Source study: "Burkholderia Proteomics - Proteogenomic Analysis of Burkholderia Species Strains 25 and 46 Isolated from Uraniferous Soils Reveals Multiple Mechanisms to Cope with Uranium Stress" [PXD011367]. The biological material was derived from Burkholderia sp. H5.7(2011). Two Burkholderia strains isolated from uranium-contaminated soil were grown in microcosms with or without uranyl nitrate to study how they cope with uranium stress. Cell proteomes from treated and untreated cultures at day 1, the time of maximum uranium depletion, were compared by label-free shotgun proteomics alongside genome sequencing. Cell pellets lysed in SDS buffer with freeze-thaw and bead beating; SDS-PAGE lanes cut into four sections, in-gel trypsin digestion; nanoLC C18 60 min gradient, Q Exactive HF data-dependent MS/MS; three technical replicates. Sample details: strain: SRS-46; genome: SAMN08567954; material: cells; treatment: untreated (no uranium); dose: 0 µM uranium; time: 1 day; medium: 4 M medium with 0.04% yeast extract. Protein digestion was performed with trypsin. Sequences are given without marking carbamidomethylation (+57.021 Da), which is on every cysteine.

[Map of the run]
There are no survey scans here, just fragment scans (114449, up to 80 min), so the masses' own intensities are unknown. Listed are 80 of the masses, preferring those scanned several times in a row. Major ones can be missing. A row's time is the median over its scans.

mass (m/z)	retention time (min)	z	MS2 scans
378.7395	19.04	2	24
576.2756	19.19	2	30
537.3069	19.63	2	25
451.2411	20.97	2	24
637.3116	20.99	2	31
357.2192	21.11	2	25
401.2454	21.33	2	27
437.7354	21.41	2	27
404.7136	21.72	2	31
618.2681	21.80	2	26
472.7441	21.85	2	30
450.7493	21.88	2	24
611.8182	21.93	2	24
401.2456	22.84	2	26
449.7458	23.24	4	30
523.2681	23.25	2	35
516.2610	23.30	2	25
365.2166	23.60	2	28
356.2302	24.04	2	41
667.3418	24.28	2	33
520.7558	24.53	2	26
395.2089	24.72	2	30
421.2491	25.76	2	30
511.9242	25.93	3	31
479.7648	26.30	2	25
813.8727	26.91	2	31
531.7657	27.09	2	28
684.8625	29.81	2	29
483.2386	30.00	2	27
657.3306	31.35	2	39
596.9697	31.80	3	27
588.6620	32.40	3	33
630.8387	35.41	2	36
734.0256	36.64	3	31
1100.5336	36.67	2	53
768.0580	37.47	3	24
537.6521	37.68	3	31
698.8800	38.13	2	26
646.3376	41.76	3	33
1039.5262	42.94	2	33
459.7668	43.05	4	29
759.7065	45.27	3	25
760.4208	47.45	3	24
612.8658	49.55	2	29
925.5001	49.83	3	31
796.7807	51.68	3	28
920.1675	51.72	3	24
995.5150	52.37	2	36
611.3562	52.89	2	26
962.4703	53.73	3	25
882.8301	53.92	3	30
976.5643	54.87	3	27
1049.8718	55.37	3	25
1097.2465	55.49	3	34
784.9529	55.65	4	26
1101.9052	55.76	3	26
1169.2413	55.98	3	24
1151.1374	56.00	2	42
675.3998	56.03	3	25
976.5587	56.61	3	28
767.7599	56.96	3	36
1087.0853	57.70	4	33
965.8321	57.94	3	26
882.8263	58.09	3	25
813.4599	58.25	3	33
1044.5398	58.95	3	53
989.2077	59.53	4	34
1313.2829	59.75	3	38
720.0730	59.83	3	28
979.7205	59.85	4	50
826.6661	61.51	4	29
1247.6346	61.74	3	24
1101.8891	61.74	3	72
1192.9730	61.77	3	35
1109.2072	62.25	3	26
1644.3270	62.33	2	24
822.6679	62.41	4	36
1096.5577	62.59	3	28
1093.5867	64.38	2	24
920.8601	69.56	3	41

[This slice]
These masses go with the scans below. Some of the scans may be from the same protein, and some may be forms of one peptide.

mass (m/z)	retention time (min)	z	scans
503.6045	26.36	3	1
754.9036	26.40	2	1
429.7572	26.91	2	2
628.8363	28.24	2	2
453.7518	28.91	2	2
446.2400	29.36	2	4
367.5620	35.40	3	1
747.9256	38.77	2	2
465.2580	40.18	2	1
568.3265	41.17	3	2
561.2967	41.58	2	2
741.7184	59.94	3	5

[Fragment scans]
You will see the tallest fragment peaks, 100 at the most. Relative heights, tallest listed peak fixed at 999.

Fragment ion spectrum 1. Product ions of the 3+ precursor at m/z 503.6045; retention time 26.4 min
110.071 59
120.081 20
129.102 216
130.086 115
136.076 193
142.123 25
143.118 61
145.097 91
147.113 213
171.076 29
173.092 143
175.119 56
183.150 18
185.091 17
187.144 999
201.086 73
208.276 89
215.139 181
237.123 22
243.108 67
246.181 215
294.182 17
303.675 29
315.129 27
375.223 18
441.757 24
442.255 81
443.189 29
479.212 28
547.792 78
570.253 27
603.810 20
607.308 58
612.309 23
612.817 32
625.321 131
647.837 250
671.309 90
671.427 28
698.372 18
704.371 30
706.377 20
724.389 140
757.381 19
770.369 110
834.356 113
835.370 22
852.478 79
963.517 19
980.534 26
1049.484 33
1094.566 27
Peptide call: TLAENQKVSYEVK (high)
From: Cold shock-like protein CspA (WK53_17835, A0AAW3N5I3, Burkholderia ubonensis)
Assignments:
m/z 187.144: a2
m/z 647.837: y11²⁺
m/z 129.102: y1-H2O
m/z 246.181: y2
m/z 147.113: y1
m/z 136.076: immonium Y
m/z 215.139: b2
m/z 173.092: int(AE-CO)
m/z 724.389: y6
m/z 625.321: y5
m/z 130.086: y1-NH3
m/z 852.478: y7
m/z 547.792: y9²⁺
m/z 201.086: int(AE)
m/z 243.108: int(NQ)
m/z 607.308: y5-H2O
m/z 704.371: y12²⁺
m/z 443.189: int(AENQ)
m/z 479.212: int(VSYE)
m/z 315.129: int(AEN)
m/z 1094.566: y9
m/z 980.534: y8
m/z 612.309: y10²⁺
m/z 706.377: y6-H2O
m/z 603.810: y10-NH3²⁺
m/z 963.517: y8-NH3
m/z 375.223: y3

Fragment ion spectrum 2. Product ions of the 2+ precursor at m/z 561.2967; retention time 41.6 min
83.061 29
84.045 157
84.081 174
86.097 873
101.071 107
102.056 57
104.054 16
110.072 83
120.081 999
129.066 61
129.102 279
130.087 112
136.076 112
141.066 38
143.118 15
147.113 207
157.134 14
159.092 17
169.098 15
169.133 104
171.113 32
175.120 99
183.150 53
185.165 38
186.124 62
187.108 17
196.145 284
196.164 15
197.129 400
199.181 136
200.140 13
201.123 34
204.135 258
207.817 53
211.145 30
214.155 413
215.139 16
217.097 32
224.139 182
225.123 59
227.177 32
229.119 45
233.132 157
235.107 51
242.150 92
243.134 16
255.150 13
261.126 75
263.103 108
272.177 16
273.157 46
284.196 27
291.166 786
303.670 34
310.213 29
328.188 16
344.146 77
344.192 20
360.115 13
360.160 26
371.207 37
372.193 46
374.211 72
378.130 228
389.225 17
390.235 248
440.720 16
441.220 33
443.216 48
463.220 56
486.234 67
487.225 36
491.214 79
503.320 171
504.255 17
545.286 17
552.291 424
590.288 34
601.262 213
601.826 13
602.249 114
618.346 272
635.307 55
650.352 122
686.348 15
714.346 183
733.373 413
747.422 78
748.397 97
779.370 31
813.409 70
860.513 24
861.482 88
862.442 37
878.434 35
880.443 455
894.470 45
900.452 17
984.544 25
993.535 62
Peptide call: QLFDDLVSGK (high)
From: TetR family transcriptional regulator (WJ35_00700, A0A1B4L9A5, Burkholderia ubonensis)
Assignments:
m/z 120.081: immonium F
m/z 86.097: immonium L/I
m/z 291.166: y3
m/z 880.443: y8
m/z 552.291: precursor-H2O²⁺
m/z 214.155: a2
m/z 733.373: y7
m/z 129.102: y1-H2O
m/z 618.346: y6
m/z 204.135: y2
m/z 390.235: y4
m/z 378.130: int(FDD)
m/z 601.262: b5-H2O
m/z 147.113: y1
m/z 714.346: b6-H2O
m/z 224.139: b2-H2O
m/z 84.081: immonium K-NH3
m/z 503.320: y5
m/z 84.045: immonium Q-NH3
m/z 602.249: b5-NH3
m/z 130.087: y1-NH3
m/z 263.103: int(FD)
m/z 101.071: a1
m/z 242.150: b2
m/z 491.214: int(LFDD)
m/z 344.146: int(DDL)
m/z 813.409: b7-H2O
m/z 486.234: b4-H2O
m/z 993.535: y9
m/z 186.124: y2-H2O
m/z 225.123: b2-NH3
m/z 235.107: int(FD-CO)
m/z 443.216: int(DDLV)
m/z 372.193: b3-NH3
m/z 273.157: y3-H2O
m/z 229.119: int(DL)
m/z 371.207: b3-H2O
m/z 201.123: int(DL-CO)
m/z 900.452: b8-H2O
m/z 187.108: y2-NH3
m/z 328.188: int(DLV)
m/z 440.720: y8²⁺

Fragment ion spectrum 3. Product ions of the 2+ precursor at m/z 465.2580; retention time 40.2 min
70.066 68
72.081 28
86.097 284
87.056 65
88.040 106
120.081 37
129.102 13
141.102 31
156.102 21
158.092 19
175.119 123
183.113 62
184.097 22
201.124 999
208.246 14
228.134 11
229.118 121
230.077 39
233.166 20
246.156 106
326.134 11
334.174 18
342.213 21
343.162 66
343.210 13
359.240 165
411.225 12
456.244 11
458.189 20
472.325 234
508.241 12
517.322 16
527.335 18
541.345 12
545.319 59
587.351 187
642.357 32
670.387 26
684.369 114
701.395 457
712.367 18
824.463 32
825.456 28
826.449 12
Peptide call: DLNDLLAR (fairly high)
From: TetR family transcriptional regulator (WJ35_00700, A0A1B4L9A5, Burkholderia ubonensis)
Assignments:
m/z 201.124: a2
m/z 701.395: y6
m/z 86.097: immonium L/I
m/z 472.325: y4
m/z 587.351: y5
m/z 359.240: y3
m/z 175.119: y1
m/z 229.118: b2
m/z 88.040: a1
m/z 246.156: y2
m/z 343.162: b3
m/z 87.056: immonium N
m/z 230.077: int(ND)
m/z 342.213: y3-NH3
m/z 458.189: b4
m/z 158.092: y1-NH3
m/z 456.244: int(LNDL)
m/z 228.134: int(LN)
m/z 326.134: b3-NH3

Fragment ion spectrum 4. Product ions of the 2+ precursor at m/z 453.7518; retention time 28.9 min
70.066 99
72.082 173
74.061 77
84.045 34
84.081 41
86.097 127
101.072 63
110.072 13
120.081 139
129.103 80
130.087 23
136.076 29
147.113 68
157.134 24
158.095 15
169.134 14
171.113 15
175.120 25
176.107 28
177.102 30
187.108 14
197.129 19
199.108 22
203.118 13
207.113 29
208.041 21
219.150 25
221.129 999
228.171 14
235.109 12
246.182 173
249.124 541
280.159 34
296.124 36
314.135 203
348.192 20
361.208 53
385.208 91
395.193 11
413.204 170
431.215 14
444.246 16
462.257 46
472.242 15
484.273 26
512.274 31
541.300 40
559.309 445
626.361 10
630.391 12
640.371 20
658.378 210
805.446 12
Peptide call: TFVPTDVK (high)
From: hydroxymethylglutaryl-CoA lyase (BW685_24495, A0A1R1J6L7, Burkholderia ubonensis)
Assignments:
m/z 221.129: a2
m/z 249.124: b2
m/z 559.309: y5
m/z 658.378: y6
m/z 314.135: int(PTD)
m/z 246.182: y2
m/z 72.082: immonium V
m/z 413.204: int(VPTD)
m/z 120.081: immonium F
m/z 70.066: immonium P
m/z 129.103: y1-H2O
m/z 74.061: a1
m/z 147.113: y1
m/z 361.208: y3
m/z 462.257: y4
m/z 84.081: immonium K-NH3
m/z 541.300: y5-H2O
m/z 296.124: int(PTD-H2O)
m/z 280.159: y5²⁺
m/z 130.087: y1-NH3
m/z 199.108: int(PT)
m/z 348.192: b3
m/z 640.371: y6-H2O
m/z 197.129: int(VP)
m/z 444.246: y4-H2O
m/z 171.113: int(PT-CO)
m/z 169.134: int(VP-CO)
m/z 228.171: y2-H2O
m/z 805.446: y7

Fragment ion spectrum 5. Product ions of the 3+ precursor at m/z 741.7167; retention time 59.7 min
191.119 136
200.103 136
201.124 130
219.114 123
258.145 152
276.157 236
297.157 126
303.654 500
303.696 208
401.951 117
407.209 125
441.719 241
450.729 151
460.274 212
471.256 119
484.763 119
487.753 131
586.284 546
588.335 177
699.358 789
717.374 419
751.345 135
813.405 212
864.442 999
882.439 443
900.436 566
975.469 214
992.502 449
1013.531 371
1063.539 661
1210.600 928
Peptide call: NKDDIINSIFAQFEQAIEK (high)
From: TetR family transcriptional regulator (WJ35_00700, A0A1B4L9A5, Burkholderia ubonensis)
Assignments:
m/z 864.442: y7
m/z 1210.600: y10
m/z 699.358: b6
m/z 1063.539: y9
m/z 900.436: b8
m/z 586.284: b5
m/z 992.502: y8
m/z 882.439: b15²⁺
m/z 717.374: y6
m/z 1013.531: b9
m/z 441.719: b8-H2O²⁺
m/z 276.157: y2
m/z 975.469: y8-NH3
m/z 813.405: b7
m/z 460.274: y4
m/z 588.335: y5
m/z 258.145: y2-H2O
m/z 450.729: b8²⁺
m/z 191.119: int(FA-CO)
m/z 200.103: int(AQ)
m/z 487.753: y8-H2O²⁺
m/z 201.124: int(SI)
m/z 407.209: b7²⁺
m/z 219.114: int(FA)

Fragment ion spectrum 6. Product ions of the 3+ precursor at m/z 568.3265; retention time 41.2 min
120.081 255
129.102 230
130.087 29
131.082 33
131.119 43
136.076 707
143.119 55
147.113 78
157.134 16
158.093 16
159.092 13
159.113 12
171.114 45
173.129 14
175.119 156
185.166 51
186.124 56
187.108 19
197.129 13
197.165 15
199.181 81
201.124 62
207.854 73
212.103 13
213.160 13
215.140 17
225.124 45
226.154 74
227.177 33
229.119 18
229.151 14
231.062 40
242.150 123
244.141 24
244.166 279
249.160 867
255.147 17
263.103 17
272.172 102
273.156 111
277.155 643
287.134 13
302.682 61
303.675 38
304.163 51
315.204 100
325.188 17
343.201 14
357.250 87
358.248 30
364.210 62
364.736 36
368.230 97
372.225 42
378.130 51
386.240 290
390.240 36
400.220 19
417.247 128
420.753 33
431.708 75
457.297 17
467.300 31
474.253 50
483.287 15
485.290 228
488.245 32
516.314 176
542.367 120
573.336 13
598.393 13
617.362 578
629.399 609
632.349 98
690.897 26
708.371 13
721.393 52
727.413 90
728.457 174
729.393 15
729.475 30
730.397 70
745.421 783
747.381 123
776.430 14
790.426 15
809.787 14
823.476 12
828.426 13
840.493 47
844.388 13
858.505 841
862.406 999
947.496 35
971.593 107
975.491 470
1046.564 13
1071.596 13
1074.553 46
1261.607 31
Peptide call: SRQLFDDLVSGKLPK (high)
From: TetR family transcriptional regulator (WJ35_00700, A0A1B4L9A5, Burkholderia ubonensis)
Assignments:
m/z 862.406: b7
m/z 629.399: y6
m/z 975.491: b8
m/z 386.240: int(SGKL)
m/z 244.166: y2
m/z 120.081: immonium F
m/z 129.102: y1-H2O
m/z 485.290: b4
m/z 728.457: y7
m/z 747.381: b6
m/z 542.367: y5
m/z 273.156: int(SGK)
m/z 315.204: y6²⁺
m/z 632.349: b5
m/z 357.250: y3
m/z 147.113: y1
m/z 431.708: b7²⁺
m/z 226.154: y2-H2O
m/z 730.397: b13²⁺
m/z 721.393: b13-H2O²⁺
m/z 378.130: int(FDD)
m/z 1074.553: b9
m/z 372.225: int(VSGK)
m/z 364.736: y7²⁺
m/z 947.496: a8
m/z 488.245: b8²⁺
m/z 130.087: y1-NH3
m/z 244.141: b2
m/z 255.147: int(SGK-H2O)
m/z 844.388: b7-H2O
m/z 1071.596: y10
m/z 1046.564: a9

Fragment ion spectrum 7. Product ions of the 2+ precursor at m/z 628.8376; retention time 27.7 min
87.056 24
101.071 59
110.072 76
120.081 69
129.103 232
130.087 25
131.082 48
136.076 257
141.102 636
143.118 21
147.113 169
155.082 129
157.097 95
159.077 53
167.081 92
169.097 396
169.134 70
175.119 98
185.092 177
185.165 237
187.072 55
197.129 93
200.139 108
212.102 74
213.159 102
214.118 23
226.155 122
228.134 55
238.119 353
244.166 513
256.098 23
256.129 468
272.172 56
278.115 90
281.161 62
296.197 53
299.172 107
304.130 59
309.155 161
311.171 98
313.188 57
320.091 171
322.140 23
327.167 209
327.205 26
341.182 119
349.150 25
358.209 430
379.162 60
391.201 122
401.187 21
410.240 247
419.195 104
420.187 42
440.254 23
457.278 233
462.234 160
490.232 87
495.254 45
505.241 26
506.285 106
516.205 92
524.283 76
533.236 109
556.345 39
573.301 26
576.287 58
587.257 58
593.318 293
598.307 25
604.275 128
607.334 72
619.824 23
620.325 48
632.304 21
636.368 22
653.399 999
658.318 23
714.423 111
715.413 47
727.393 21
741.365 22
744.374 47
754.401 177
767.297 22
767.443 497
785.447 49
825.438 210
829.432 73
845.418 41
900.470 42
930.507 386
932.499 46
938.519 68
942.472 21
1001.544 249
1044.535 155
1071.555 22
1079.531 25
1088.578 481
Peptide call: APSAYNPVVNPK (high)
From: Penicillin-binding protein 1A (VL15_22165, A0A0J5ZKR6, Burkholderia cepacia)
Assignments:
m/z 653.399: y6
m/z 141.102: a2
m/z 244.166: y2
m/z 767.443: y7
m/z 1088.578: y10
m/z 256.129: b3
m/z 358.209: y3
m/z 169.097: b2
m/z 930.507: y8
m/z 238.119: b3-H2O
m/z 593.318: y11²⁺
m/z 136.076: immonium Y
m/z 1001.544: y9
m/z 410.240: int(NPVV)
m/z 457.278: y4
m/z 129.103: y1-H2O
m/z 327.167: b4
m/z 185.092: int(PS)
m/z 147.113: y1
m/z 309.155: b4-H2O
m/z 462.234: a5
m/z 604.275: b6
m/z 226.155: y2-H2O
m/z 341.182: y3-NH3
m/z 533.236: int(PSAYN)
m/z 299.172: a4
m/z 419.195: int(PSAY)
m/z 311.171: int(NPV)
m/z 157.097: int(PS-CO)
m/z 197.129: int(PV)
m/z 167.081: int(PS-H2O)
m/z 278.115: int(YN)
m/z 490.232: b5
m/z 212.102: int(NP)
m/z 169.134: int(PV-CO)
m/z 304.130: int(SAY-H2O)
m/z 313.188: int(VVN)
m/z 228.134: a3
m/z 159.077: int(SA)
m/z 296.197: int(PVV)
m/z 620.325: precursor-NH3²⁺
m/z 131.082: int(SA-CO)
m/z 556.345: y5
m/z 327.205: y6²⁺
m/z 349.150: int(AYN)
m/z 130.087: y1-NH3
m/z 87.056: immonium N
m/z 214.118: int(VN)
m/z 322.140: int(SAY)
m/z 440.254: y4-NH3
m/z 1071.555: y10-NH3
m/z 636.368: y6-NH3

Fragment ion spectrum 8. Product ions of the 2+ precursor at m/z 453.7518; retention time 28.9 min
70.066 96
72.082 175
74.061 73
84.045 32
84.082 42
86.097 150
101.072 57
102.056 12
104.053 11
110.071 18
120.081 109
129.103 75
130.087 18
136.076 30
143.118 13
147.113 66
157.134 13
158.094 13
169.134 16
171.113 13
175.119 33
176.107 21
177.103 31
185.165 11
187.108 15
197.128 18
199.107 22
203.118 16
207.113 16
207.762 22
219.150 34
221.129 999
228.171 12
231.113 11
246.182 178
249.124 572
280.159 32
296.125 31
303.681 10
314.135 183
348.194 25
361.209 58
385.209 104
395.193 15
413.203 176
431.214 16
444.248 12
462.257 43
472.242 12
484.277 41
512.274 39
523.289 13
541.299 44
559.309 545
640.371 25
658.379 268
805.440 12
The same precursor as scan 4 and at about the same time. Shared peaks include scan 4's y1, y2, y3, y4, y5, y5²⁺, y6 and y7.
Peptide call: TFVPTDVK (high)
From: hydroxymethylglutaryl-CoA lyase (BW685_24495, A0A1R1J6L7, Burkholderia ubonensis)
Assignments:
m/z 221.129: a2
m/z 249.124: b2
m/z 559.309: y5
m/z 658.379: y6
m/z 314.135: int(PTD)
m/z 246.182: y2
m/z 413.203: int(VPTD)
m/z 72.082: immonium V
m/z 120.081: immonium F
m/z 70.066: immonium P
m/z 129.103: y1-H2O
m/z 74.061: a1
m/z 147.113: y1
m/z 361.209: y3
m/z 541.299: y5-H2O
m/z 462.257: y4
m/z 84.082: immonium K-NH3
m/z 280.159: y5²⁺
m/z 296.125: int(PTD-H2O)
m/z 348.194: b3
m/z 640.371: y6-H2O
m/z 199.107: int(PT)
m/z 130.087: y1-NH3
m/z 197.128: int(VP)
m/z 169.134: int(VP-CO)
m/z 171.113: int(PT-CO)
m/z 444.248: y4-H2O
m/z 805.440: y7
m/z 228.171: y2-H2O
m/z 231.113: b2-H2O

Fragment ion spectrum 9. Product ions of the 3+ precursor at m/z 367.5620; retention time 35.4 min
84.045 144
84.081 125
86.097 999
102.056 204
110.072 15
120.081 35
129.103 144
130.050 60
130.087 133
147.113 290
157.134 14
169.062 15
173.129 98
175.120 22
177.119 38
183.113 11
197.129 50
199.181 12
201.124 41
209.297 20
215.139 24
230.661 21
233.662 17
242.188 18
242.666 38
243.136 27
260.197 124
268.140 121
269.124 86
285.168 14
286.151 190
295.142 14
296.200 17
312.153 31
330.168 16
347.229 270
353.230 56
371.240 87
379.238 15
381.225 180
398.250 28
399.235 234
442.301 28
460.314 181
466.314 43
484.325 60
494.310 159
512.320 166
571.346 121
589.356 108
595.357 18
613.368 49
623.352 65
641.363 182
Peptide call: ERILELSLK (high)
From: TetR family transcriptional regulator (WJ35_00700, A0A1B4L9A5, Burkholderia ubonensis)
Assignments:
m/z 86.097: immonium L/I
m/z 147.113: y1
m/z 347.229: y3
m/z 399.235: b3
m/z 102.056: a1
m/z 286.151: b2
m/z 641.363: b5
m/z 460.314: y4
m/z 381.225: b3-H2O
m/z 512.320: b4
m/z 494.310: b4-H2O
m/z 129.103: y1-H2O
m/z 84.045: immonium E-H2O
m/z 130.087: y1-NH3
m/z 84.081: immonium K-NH3
m/z 260.197: y2
m/z 268.140: b2-H2O
m/z 571.346: y5-H2O
m/z 589.356: y5
m/z 173.129: int(LS-CO)
m/z 371.240: a3
m/z 269.124: b2-NH3
m/z 623.352: b5-H2O
m/z 484.325: a4
m/z 613.368: a5
m/z 201.124: int(LS)
m/z 312.153: int(ELS-H2O)
m/z 442.301: y4-H2O
m/z 243.136: int(LE)
m/z 215.139: int(LE-CO)
m/z 230.661: y4²⁺
m/z 242.188: y2-H2O
m/z 330.168: int(ELS)
m/z 183.113: int(LS-H2O)

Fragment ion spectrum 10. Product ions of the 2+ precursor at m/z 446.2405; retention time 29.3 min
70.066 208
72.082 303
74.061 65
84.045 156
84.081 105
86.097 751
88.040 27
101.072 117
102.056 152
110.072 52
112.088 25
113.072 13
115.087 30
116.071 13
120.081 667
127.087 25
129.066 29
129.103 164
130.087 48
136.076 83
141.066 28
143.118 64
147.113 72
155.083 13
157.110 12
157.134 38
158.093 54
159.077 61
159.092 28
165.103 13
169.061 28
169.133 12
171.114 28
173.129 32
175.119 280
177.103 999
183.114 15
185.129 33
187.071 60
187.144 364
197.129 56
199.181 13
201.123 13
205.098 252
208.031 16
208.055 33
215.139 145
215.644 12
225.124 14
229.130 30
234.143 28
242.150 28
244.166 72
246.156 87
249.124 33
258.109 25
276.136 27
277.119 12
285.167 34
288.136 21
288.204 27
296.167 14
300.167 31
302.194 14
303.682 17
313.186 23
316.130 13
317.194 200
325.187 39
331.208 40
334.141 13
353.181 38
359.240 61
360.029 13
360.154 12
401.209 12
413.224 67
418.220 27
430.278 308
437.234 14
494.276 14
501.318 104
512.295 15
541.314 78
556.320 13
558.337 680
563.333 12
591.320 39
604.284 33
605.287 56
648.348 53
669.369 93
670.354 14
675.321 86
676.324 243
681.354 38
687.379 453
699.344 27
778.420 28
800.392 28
Peptide call: GFEGALAAR (high)
From: hydroxymethylglutaryl-CoA lyase (BW685_24495, A0A1R1J6L7, Burkholderia ubonensis)
Assignments:
m/z 177.103: a2
m/z 86.097: immonium L/I
m/z 558.337: y6
m/z 120.081: immonium F
m/z 687.379: y7
m/z 430.278: y4
m/z 175.119: y1
m/z 205.098: b2
m/z 317.194: y3
m/z 84.045: immonium E-H2O
m/z 102.056: immonium E
m/z 101.072: int(GA-CO)
m/z 501.318: y5
m/z 669.369: y7-H2O
m/z 246.156: y2
m/z 541.314: y6-NH3
m/z 159.077: int(EG-CO)
m/z 187.071: int(EG)
m/z 158.093: y1-NH3
m/z 157.134: int(AL-CO)
m/z 185.129: int(AL)
m/z 249.124: int(FE-CO)
m/z 300.167: y3-NH3
m/z 229.130: y2-NH3
m/z 129.066: int(GA)
m/z 169.061: int(EG-H2O)
m/z 242.150: int(GAL)
m/z 699.344: b8-H2O
m/z 112.088: immonium R-NH3
m/z 258.109: int(EGA)
m/z 313.186: int(GALA)
m/z 670.354: y7-NH3
m/z 437.234: precursor-H2O²⁺
m/z 316.130: b3-H2O
m/z 334.141: b3
m/z 277.119: int(FE)
m/z 157.110: y1-H2O
m/z 215.644: y4²⁺

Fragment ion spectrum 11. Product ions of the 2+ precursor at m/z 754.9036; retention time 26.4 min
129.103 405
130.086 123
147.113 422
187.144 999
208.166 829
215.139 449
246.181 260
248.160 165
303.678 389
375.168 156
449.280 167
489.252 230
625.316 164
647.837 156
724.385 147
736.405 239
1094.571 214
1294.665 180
Same neutral mass as scan 1, in a different charge state and at about the same time. Shared peaks include that scan's b2, y1, y2, y5, y6, y9 and y11²⁺.
Peptide call: TLAENQKVSYEVK (high)
From: Cold shock-like protein CspA (WK53_17835, A0AAW3N5I3, Burkholderia ubonensis)
Assignments:
m/z 187.144: a2
m/z 215.139: b2
m/z 147.113: y1
m/z 129.103: y1-H2O
m/z 246.181: y2
m/z 1094.571: y9
m/z 1294.665: y11
m/z 625.316: y5
m/z 647.837: y11²⁺
m/z 724.385: y6
m/z 130.086: y1-NH3

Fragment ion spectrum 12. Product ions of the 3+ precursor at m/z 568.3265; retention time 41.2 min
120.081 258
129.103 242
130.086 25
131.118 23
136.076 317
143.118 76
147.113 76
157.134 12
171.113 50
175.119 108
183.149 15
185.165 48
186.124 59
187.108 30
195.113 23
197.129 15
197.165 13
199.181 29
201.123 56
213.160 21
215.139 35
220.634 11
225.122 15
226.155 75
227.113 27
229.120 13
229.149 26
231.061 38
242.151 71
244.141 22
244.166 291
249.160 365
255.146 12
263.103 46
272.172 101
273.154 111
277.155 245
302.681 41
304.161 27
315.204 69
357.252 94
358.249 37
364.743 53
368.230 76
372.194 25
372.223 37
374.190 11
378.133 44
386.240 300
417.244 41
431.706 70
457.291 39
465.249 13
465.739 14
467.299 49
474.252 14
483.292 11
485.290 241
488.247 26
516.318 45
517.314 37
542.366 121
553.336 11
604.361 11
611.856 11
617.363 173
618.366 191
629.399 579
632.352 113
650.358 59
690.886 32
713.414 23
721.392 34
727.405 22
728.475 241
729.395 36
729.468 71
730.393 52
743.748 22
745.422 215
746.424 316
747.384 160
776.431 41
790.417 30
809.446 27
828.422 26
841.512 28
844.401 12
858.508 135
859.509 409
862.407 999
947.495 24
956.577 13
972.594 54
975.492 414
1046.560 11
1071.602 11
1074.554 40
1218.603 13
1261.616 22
Same precursor as scan 6 and at about the same time. Recurring here: that scan's y1, y2, y3, y5, y6, y6²⁺, y7²⁺ and y10.
Peptide call: SRQLFDDLVSGKLPK (high)
From: TetR family transcriptional regulator (WJ35_00700, A0A1B4L9A5, Burkholderia ubonensis)
Assignments:
m/z 862.407: b7
m/z 629.399: y6
m/z 975.492: b8
m/z 386.240: int(SGKL)
m/z 244.166: y2
m/z 120.081: immonium F
m/z 129.103: y1-H2O
m/z 728.475: y7
m/z 485.290: b4
m/z 747.384: b6
m/z 542.366: y5
m/z 632.352: b5
m/z 273.154: int(SGK)
m/z 357.252: y3
m/z 147.113: y1
m/z 226.155: y2-H2O
m/z 242.151: int(QL)
m/z 431.706: b7²⁺
m/z 315.204: y6²⁺
m/z 186.124: int(GK)
m/z 201.123: int(DL-CO)
m/z 364.743: y7²⁺
m/z 730.393: b13²⁺
m/z 185.165: int(LV-CO)
m/z 263.103: int(FD)
m/z 378.133: int(FDD)
m/z 1074.554: b9
m/z 457.291: a4
m/z 231.061: int(DD)
m/z 372.223: int(VSGK)
m/z 721.392: b13-H2O²⁺
m/z 187.108: int(VS)
m/z 227.113: b2-NH3
m/z 488.247: b8²⁺
m/z 130.086: y1-NH3
m/z 372.194: b3
m/z 947.495: a8
m/z 244.141: b2
m/z 213.160: int(LV)
m/z 229.120: int(DL)
m/z 1218.603: b11
m/z 956.577: y9
m/z 255.146: int(SGK-H2O)
m/z 844.401: b7-H2O
m/z 1071.602: y10
m/z 374.190: b6²⁺
m/z 604.361: a5
m/z 1046.560: a9

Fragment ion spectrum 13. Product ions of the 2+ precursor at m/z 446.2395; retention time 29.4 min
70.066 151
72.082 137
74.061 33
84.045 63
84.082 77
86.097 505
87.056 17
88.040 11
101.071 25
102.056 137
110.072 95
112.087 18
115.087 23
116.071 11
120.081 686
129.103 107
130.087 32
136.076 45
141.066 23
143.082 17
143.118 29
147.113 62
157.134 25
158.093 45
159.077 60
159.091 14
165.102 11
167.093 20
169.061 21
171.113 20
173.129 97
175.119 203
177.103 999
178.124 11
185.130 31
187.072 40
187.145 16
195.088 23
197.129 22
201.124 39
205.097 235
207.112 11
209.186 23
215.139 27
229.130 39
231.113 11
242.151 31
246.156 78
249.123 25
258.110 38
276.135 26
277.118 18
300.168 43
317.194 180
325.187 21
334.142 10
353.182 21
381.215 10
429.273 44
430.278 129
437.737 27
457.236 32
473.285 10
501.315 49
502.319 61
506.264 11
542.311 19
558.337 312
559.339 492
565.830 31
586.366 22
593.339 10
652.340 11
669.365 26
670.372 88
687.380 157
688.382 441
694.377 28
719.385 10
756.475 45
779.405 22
The same precursor as scan 10 and at about the same time. Recurring here: scan 10's b3, y1, y2, y3, y4, y5, y6 and y7.
Peptide call: GFEGALAAR (high)
From: hydroxymethylglutaryl-CoA lyase (BW685_24495, A0A1R1J6L7, Burkholderia ubonensis)
Assignments:
m/z 177.103: a2
m/z 120.081: immonium F
m/z 86.097: immonium L/I
m/z 558.337: y6
m/z 205.097: b2
m/z 175.119: y1
m/z 317.194: y3
m/z 687.380: y7
m/z 102.056: immonium E
m/z 430.278: y4
m/z 246.156: y2
m/z 84.045: immonium E-H2O
m/z 159.077: int(EG-CO)
m/z 501.315: y5
m/z 158.093: y1-NH3
m/z 300.168: y3-NH3
m/z 187.072: int(EG)
m/z 229.130: y2-NH3
m/z 258.110: int(EGA)
m/z 185.130: int(AL)
m/z 242.151: int(GAL)
m/z 669.365: y7-H2O
m/z 249.123: int(FE-CO)
m/z 157.134: int(AL-CO)
m/z 115.087: int(AA-CO)
m/z 169.061: int(EG-H2O)
m/z 112.087: immonium R-NH3
m/z 277.118: int(FE)
m/z 143.082: int(AA)
m/z 334.142: b3

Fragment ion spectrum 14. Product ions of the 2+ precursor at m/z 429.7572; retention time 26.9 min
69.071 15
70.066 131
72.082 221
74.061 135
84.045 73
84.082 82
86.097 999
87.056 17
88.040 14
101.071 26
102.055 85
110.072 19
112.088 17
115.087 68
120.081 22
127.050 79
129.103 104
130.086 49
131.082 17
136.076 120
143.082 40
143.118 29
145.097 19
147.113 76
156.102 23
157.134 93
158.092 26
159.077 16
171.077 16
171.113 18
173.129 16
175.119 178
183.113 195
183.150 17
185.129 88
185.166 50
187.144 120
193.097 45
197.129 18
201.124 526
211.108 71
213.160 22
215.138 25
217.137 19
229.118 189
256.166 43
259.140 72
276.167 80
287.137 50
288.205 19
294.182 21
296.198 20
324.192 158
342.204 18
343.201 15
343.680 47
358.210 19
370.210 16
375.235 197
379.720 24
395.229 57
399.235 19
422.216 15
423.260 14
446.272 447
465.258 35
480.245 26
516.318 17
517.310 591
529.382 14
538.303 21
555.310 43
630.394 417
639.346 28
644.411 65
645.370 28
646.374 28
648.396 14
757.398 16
Peptide call: EVLAAVTR (fairly high)
From: hydroxymethylglutaryl-CoA lyase (BW685_24495, A0A1R1J6L7, Burkholderia ubonensis)
Assignments:
m/z 86.097: immonium L/I
m/z 517.310: y5
m/z 201.124: a2
m/z 446.272: y4
m/z 630.394: y6
m/z 72.082: immonium V
m/z 375.235: y3
m/z 229.118: b2
m/z 175.119: y1
m/z 324.192: b3-H2O
m/z 74.061: immonium T
m/z 157.134: int(LA-CO)
m/z 185.129: int(LA)
m/z 102.055: a1
m/z 276.167: y2
m/z 84.045: immonium E-H2O
m/z 259.140: y2-NH3
m/z 211.108: b2-H2O
m/z 115.087: int(AA-CO)
m/z 395.229: b4-H2O
m/z 185.166: int(VL-CO)
m/z 256.166: int(LAA)
m/z 143.082: int(AA)
m/z 143.118: int(AV-CO)
m/z 158.092: y1-NH3
m/z 213.160: int(VL)
m/z 358.210: y3-NH3
m/z 171.113: int(AV)
m/z 342.204: b3
m/z 112.088: immonium R-NH3

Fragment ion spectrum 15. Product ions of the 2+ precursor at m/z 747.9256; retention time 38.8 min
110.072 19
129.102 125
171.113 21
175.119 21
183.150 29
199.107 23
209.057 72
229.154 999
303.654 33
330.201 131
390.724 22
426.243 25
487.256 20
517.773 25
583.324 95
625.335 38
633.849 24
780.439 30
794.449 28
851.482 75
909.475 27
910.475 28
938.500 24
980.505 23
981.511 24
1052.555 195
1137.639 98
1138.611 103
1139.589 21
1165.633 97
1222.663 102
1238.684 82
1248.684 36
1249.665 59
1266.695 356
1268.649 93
Peptide call: RGPK(carb)GLQASNITPL (very low); else (carb)-RGPKGLQASNITPL (very low)
The peaks do not settle the modification site.
From: Cold shock-like protein CspA (WK53_17835, A0AAW3N5I3, Burkholderia ubonensis), if the peptide is right
Assignments (top candidate):
m/z 229.154: y2
m/z 1266.695: b12
m/z 1052.555: b10
m/z 330.201: y3
m/z 1137.639: a11
m/z 1165.633: b11
m/z 583.324: b11²⁺
m/z 1238.684: a12
m/z 851.482: b8
m/z 1249.665: b12-NH3
m/z 625.335: b12-NH3²⁺
m/z 1248.684: b12-H2O
m/z 780.439: b7
m/z 426.243: b8²⁺
m/z 517.773: b10-H2O²⁺
m/z 938.500: b9
m/z 633.849: b12²⁺
m/z 199.107: int(TP)
m/z 390.724: b7²⁺
m/z 171.113: int(GL)

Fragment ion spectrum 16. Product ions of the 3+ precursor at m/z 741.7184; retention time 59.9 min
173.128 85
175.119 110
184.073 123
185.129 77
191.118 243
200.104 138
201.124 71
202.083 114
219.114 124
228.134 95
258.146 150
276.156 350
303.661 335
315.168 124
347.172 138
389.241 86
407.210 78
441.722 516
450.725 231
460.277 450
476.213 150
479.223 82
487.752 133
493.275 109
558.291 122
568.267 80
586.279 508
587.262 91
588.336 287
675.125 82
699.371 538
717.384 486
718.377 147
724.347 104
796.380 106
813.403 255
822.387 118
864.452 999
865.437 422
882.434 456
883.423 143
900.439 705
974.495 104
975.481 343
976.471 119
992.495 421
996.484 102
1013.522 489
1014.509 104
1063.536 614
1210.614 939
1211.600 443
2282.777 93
The same precursor as scan 5 and at about the same time. Shared peaks include scan 5's y2, y4, y5, y6, y7, y8, y9 and y10.
Peptide call: NKDDIINSIFAQFEQAIEK (high)
From: TetR family transcriptional regulator (WJ35_00700, A0A1B4L9A5, Burkholderia ubonensis)
Assignments:
m/z 864.452: y7
m/z 1210.614: y10
m/z 900.439: b8
m/z 1063.536: y9
m/z 699.371: b6
m/z 441.722: b8-H2O²⁺
m/z 586.279: b5
m/z 1013.522: b9
m/z 717.384: y6
m/z 882.434: b15²⁺
m/z 460.277: y4
m/z 992.495: y8
m/z 276.156: y2
m/z 975.481: y8-NH3
m/z 588.336: y5
m/z 813.403: b7
m/z 191.118: int(FA-CO)
m/z 450.725: b8²⁺
m/z 258.146: y2-H2O
m/z 476.213: int(AQFE)
m/z 883.423: b8-NH3
m/z 347.172: int(FAQ)
m/z 200.104: int(AQ)
m/z 487.752: y8-H2O²⁺
m/z 315.168: int(INS)
m/z 219.114: int(FA)
m/z 184.073: int(NS-H2O)
m/z 558.291: a5
m/z 202.083: int(NS)
m/z 796.380: b7-NH3
m/z 974.495: b17²⁺
m/z 996.484: b9-NH3
m/z 228.134: int(IN)
m/z 389.241: y3
m/z 173.128: int(SI-CO)
m/z 568.267: b5-H2O
m/z 407.210: b7²⁺
m/z 185.129: int(AI)
m/z 201.124: int(SI)

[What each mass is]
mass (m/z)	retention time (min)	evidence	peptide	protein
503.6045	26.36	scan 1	TLAENQKVSYEVK	Cold shock-like protein CspA (A0AAW3N5I3)
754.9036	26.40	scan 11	TLAENQKVSYEVK	Cold shock-like protein CspA (A0AAW3N5I3)
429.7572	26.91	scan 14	EVLAAVTR	hydroxymethylglutaryl-CoA lyase (A0A1R1J6L7)
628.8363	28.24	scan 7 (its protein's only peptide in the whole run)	APSAYNPVVNPK	Penicillin-binding protein 1A (A0A0J5ZKR6) (rests on one peptide)
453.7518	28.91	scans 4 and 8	TFVPTDVK	hydroxymethylglutaryl-CoA lyase (A0A1R1J6L7)
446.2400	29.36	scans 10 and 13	GFEGALAAR	hydroxymethylglutaryl-CoA lyase (A0A1R1J6L7)
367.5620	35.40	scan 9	ERILELSLK	TetR family transcriptional regulator (A0A1B4L9A5)
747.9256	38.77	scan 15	RGPK(carb)GLQASNITPL (only a guess)	Cold shock-like protein CspA (A0AAW3N5I3), if the peptide is right
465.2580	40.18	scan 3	DLNDLLAR	TetR family transcriptional regulator (A0A1B4L9A5)
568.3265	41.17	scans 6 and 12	SRQLFDDLVSGKLPK	TetR family transcriptional regulator (A0A1B4L9A5)
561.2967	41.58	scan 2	QLFDDLVSGK	TetR family transcriptional regulator (A0A1B4L9A5)
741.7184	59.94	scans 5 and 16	NKDDIINSIFAQFEQAIEK	TetR family transcriptional regulator (A0A1B4L9A5)

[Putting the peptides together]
- Scans 2, 3, 5, 6, 9, 12 and 16: 5 peptides of TetR family transcriptional regulator (WJ35_00700, A0A1B4L9A5, Burkholderia ubonensis). These scans cover residues 11-19, 51-69, 104-111 and 205-219 of its 247 residues.
- Scans 4, 8, 10, 13 and 14: 3 peptides of hydroxymethylglutaryl-CoA lyase (BW685_24495, A0A1R1J6L7, Burkholderia ubonensis). These scans cover residues 23-30, 86-94 and 190-197 of its 310 residues.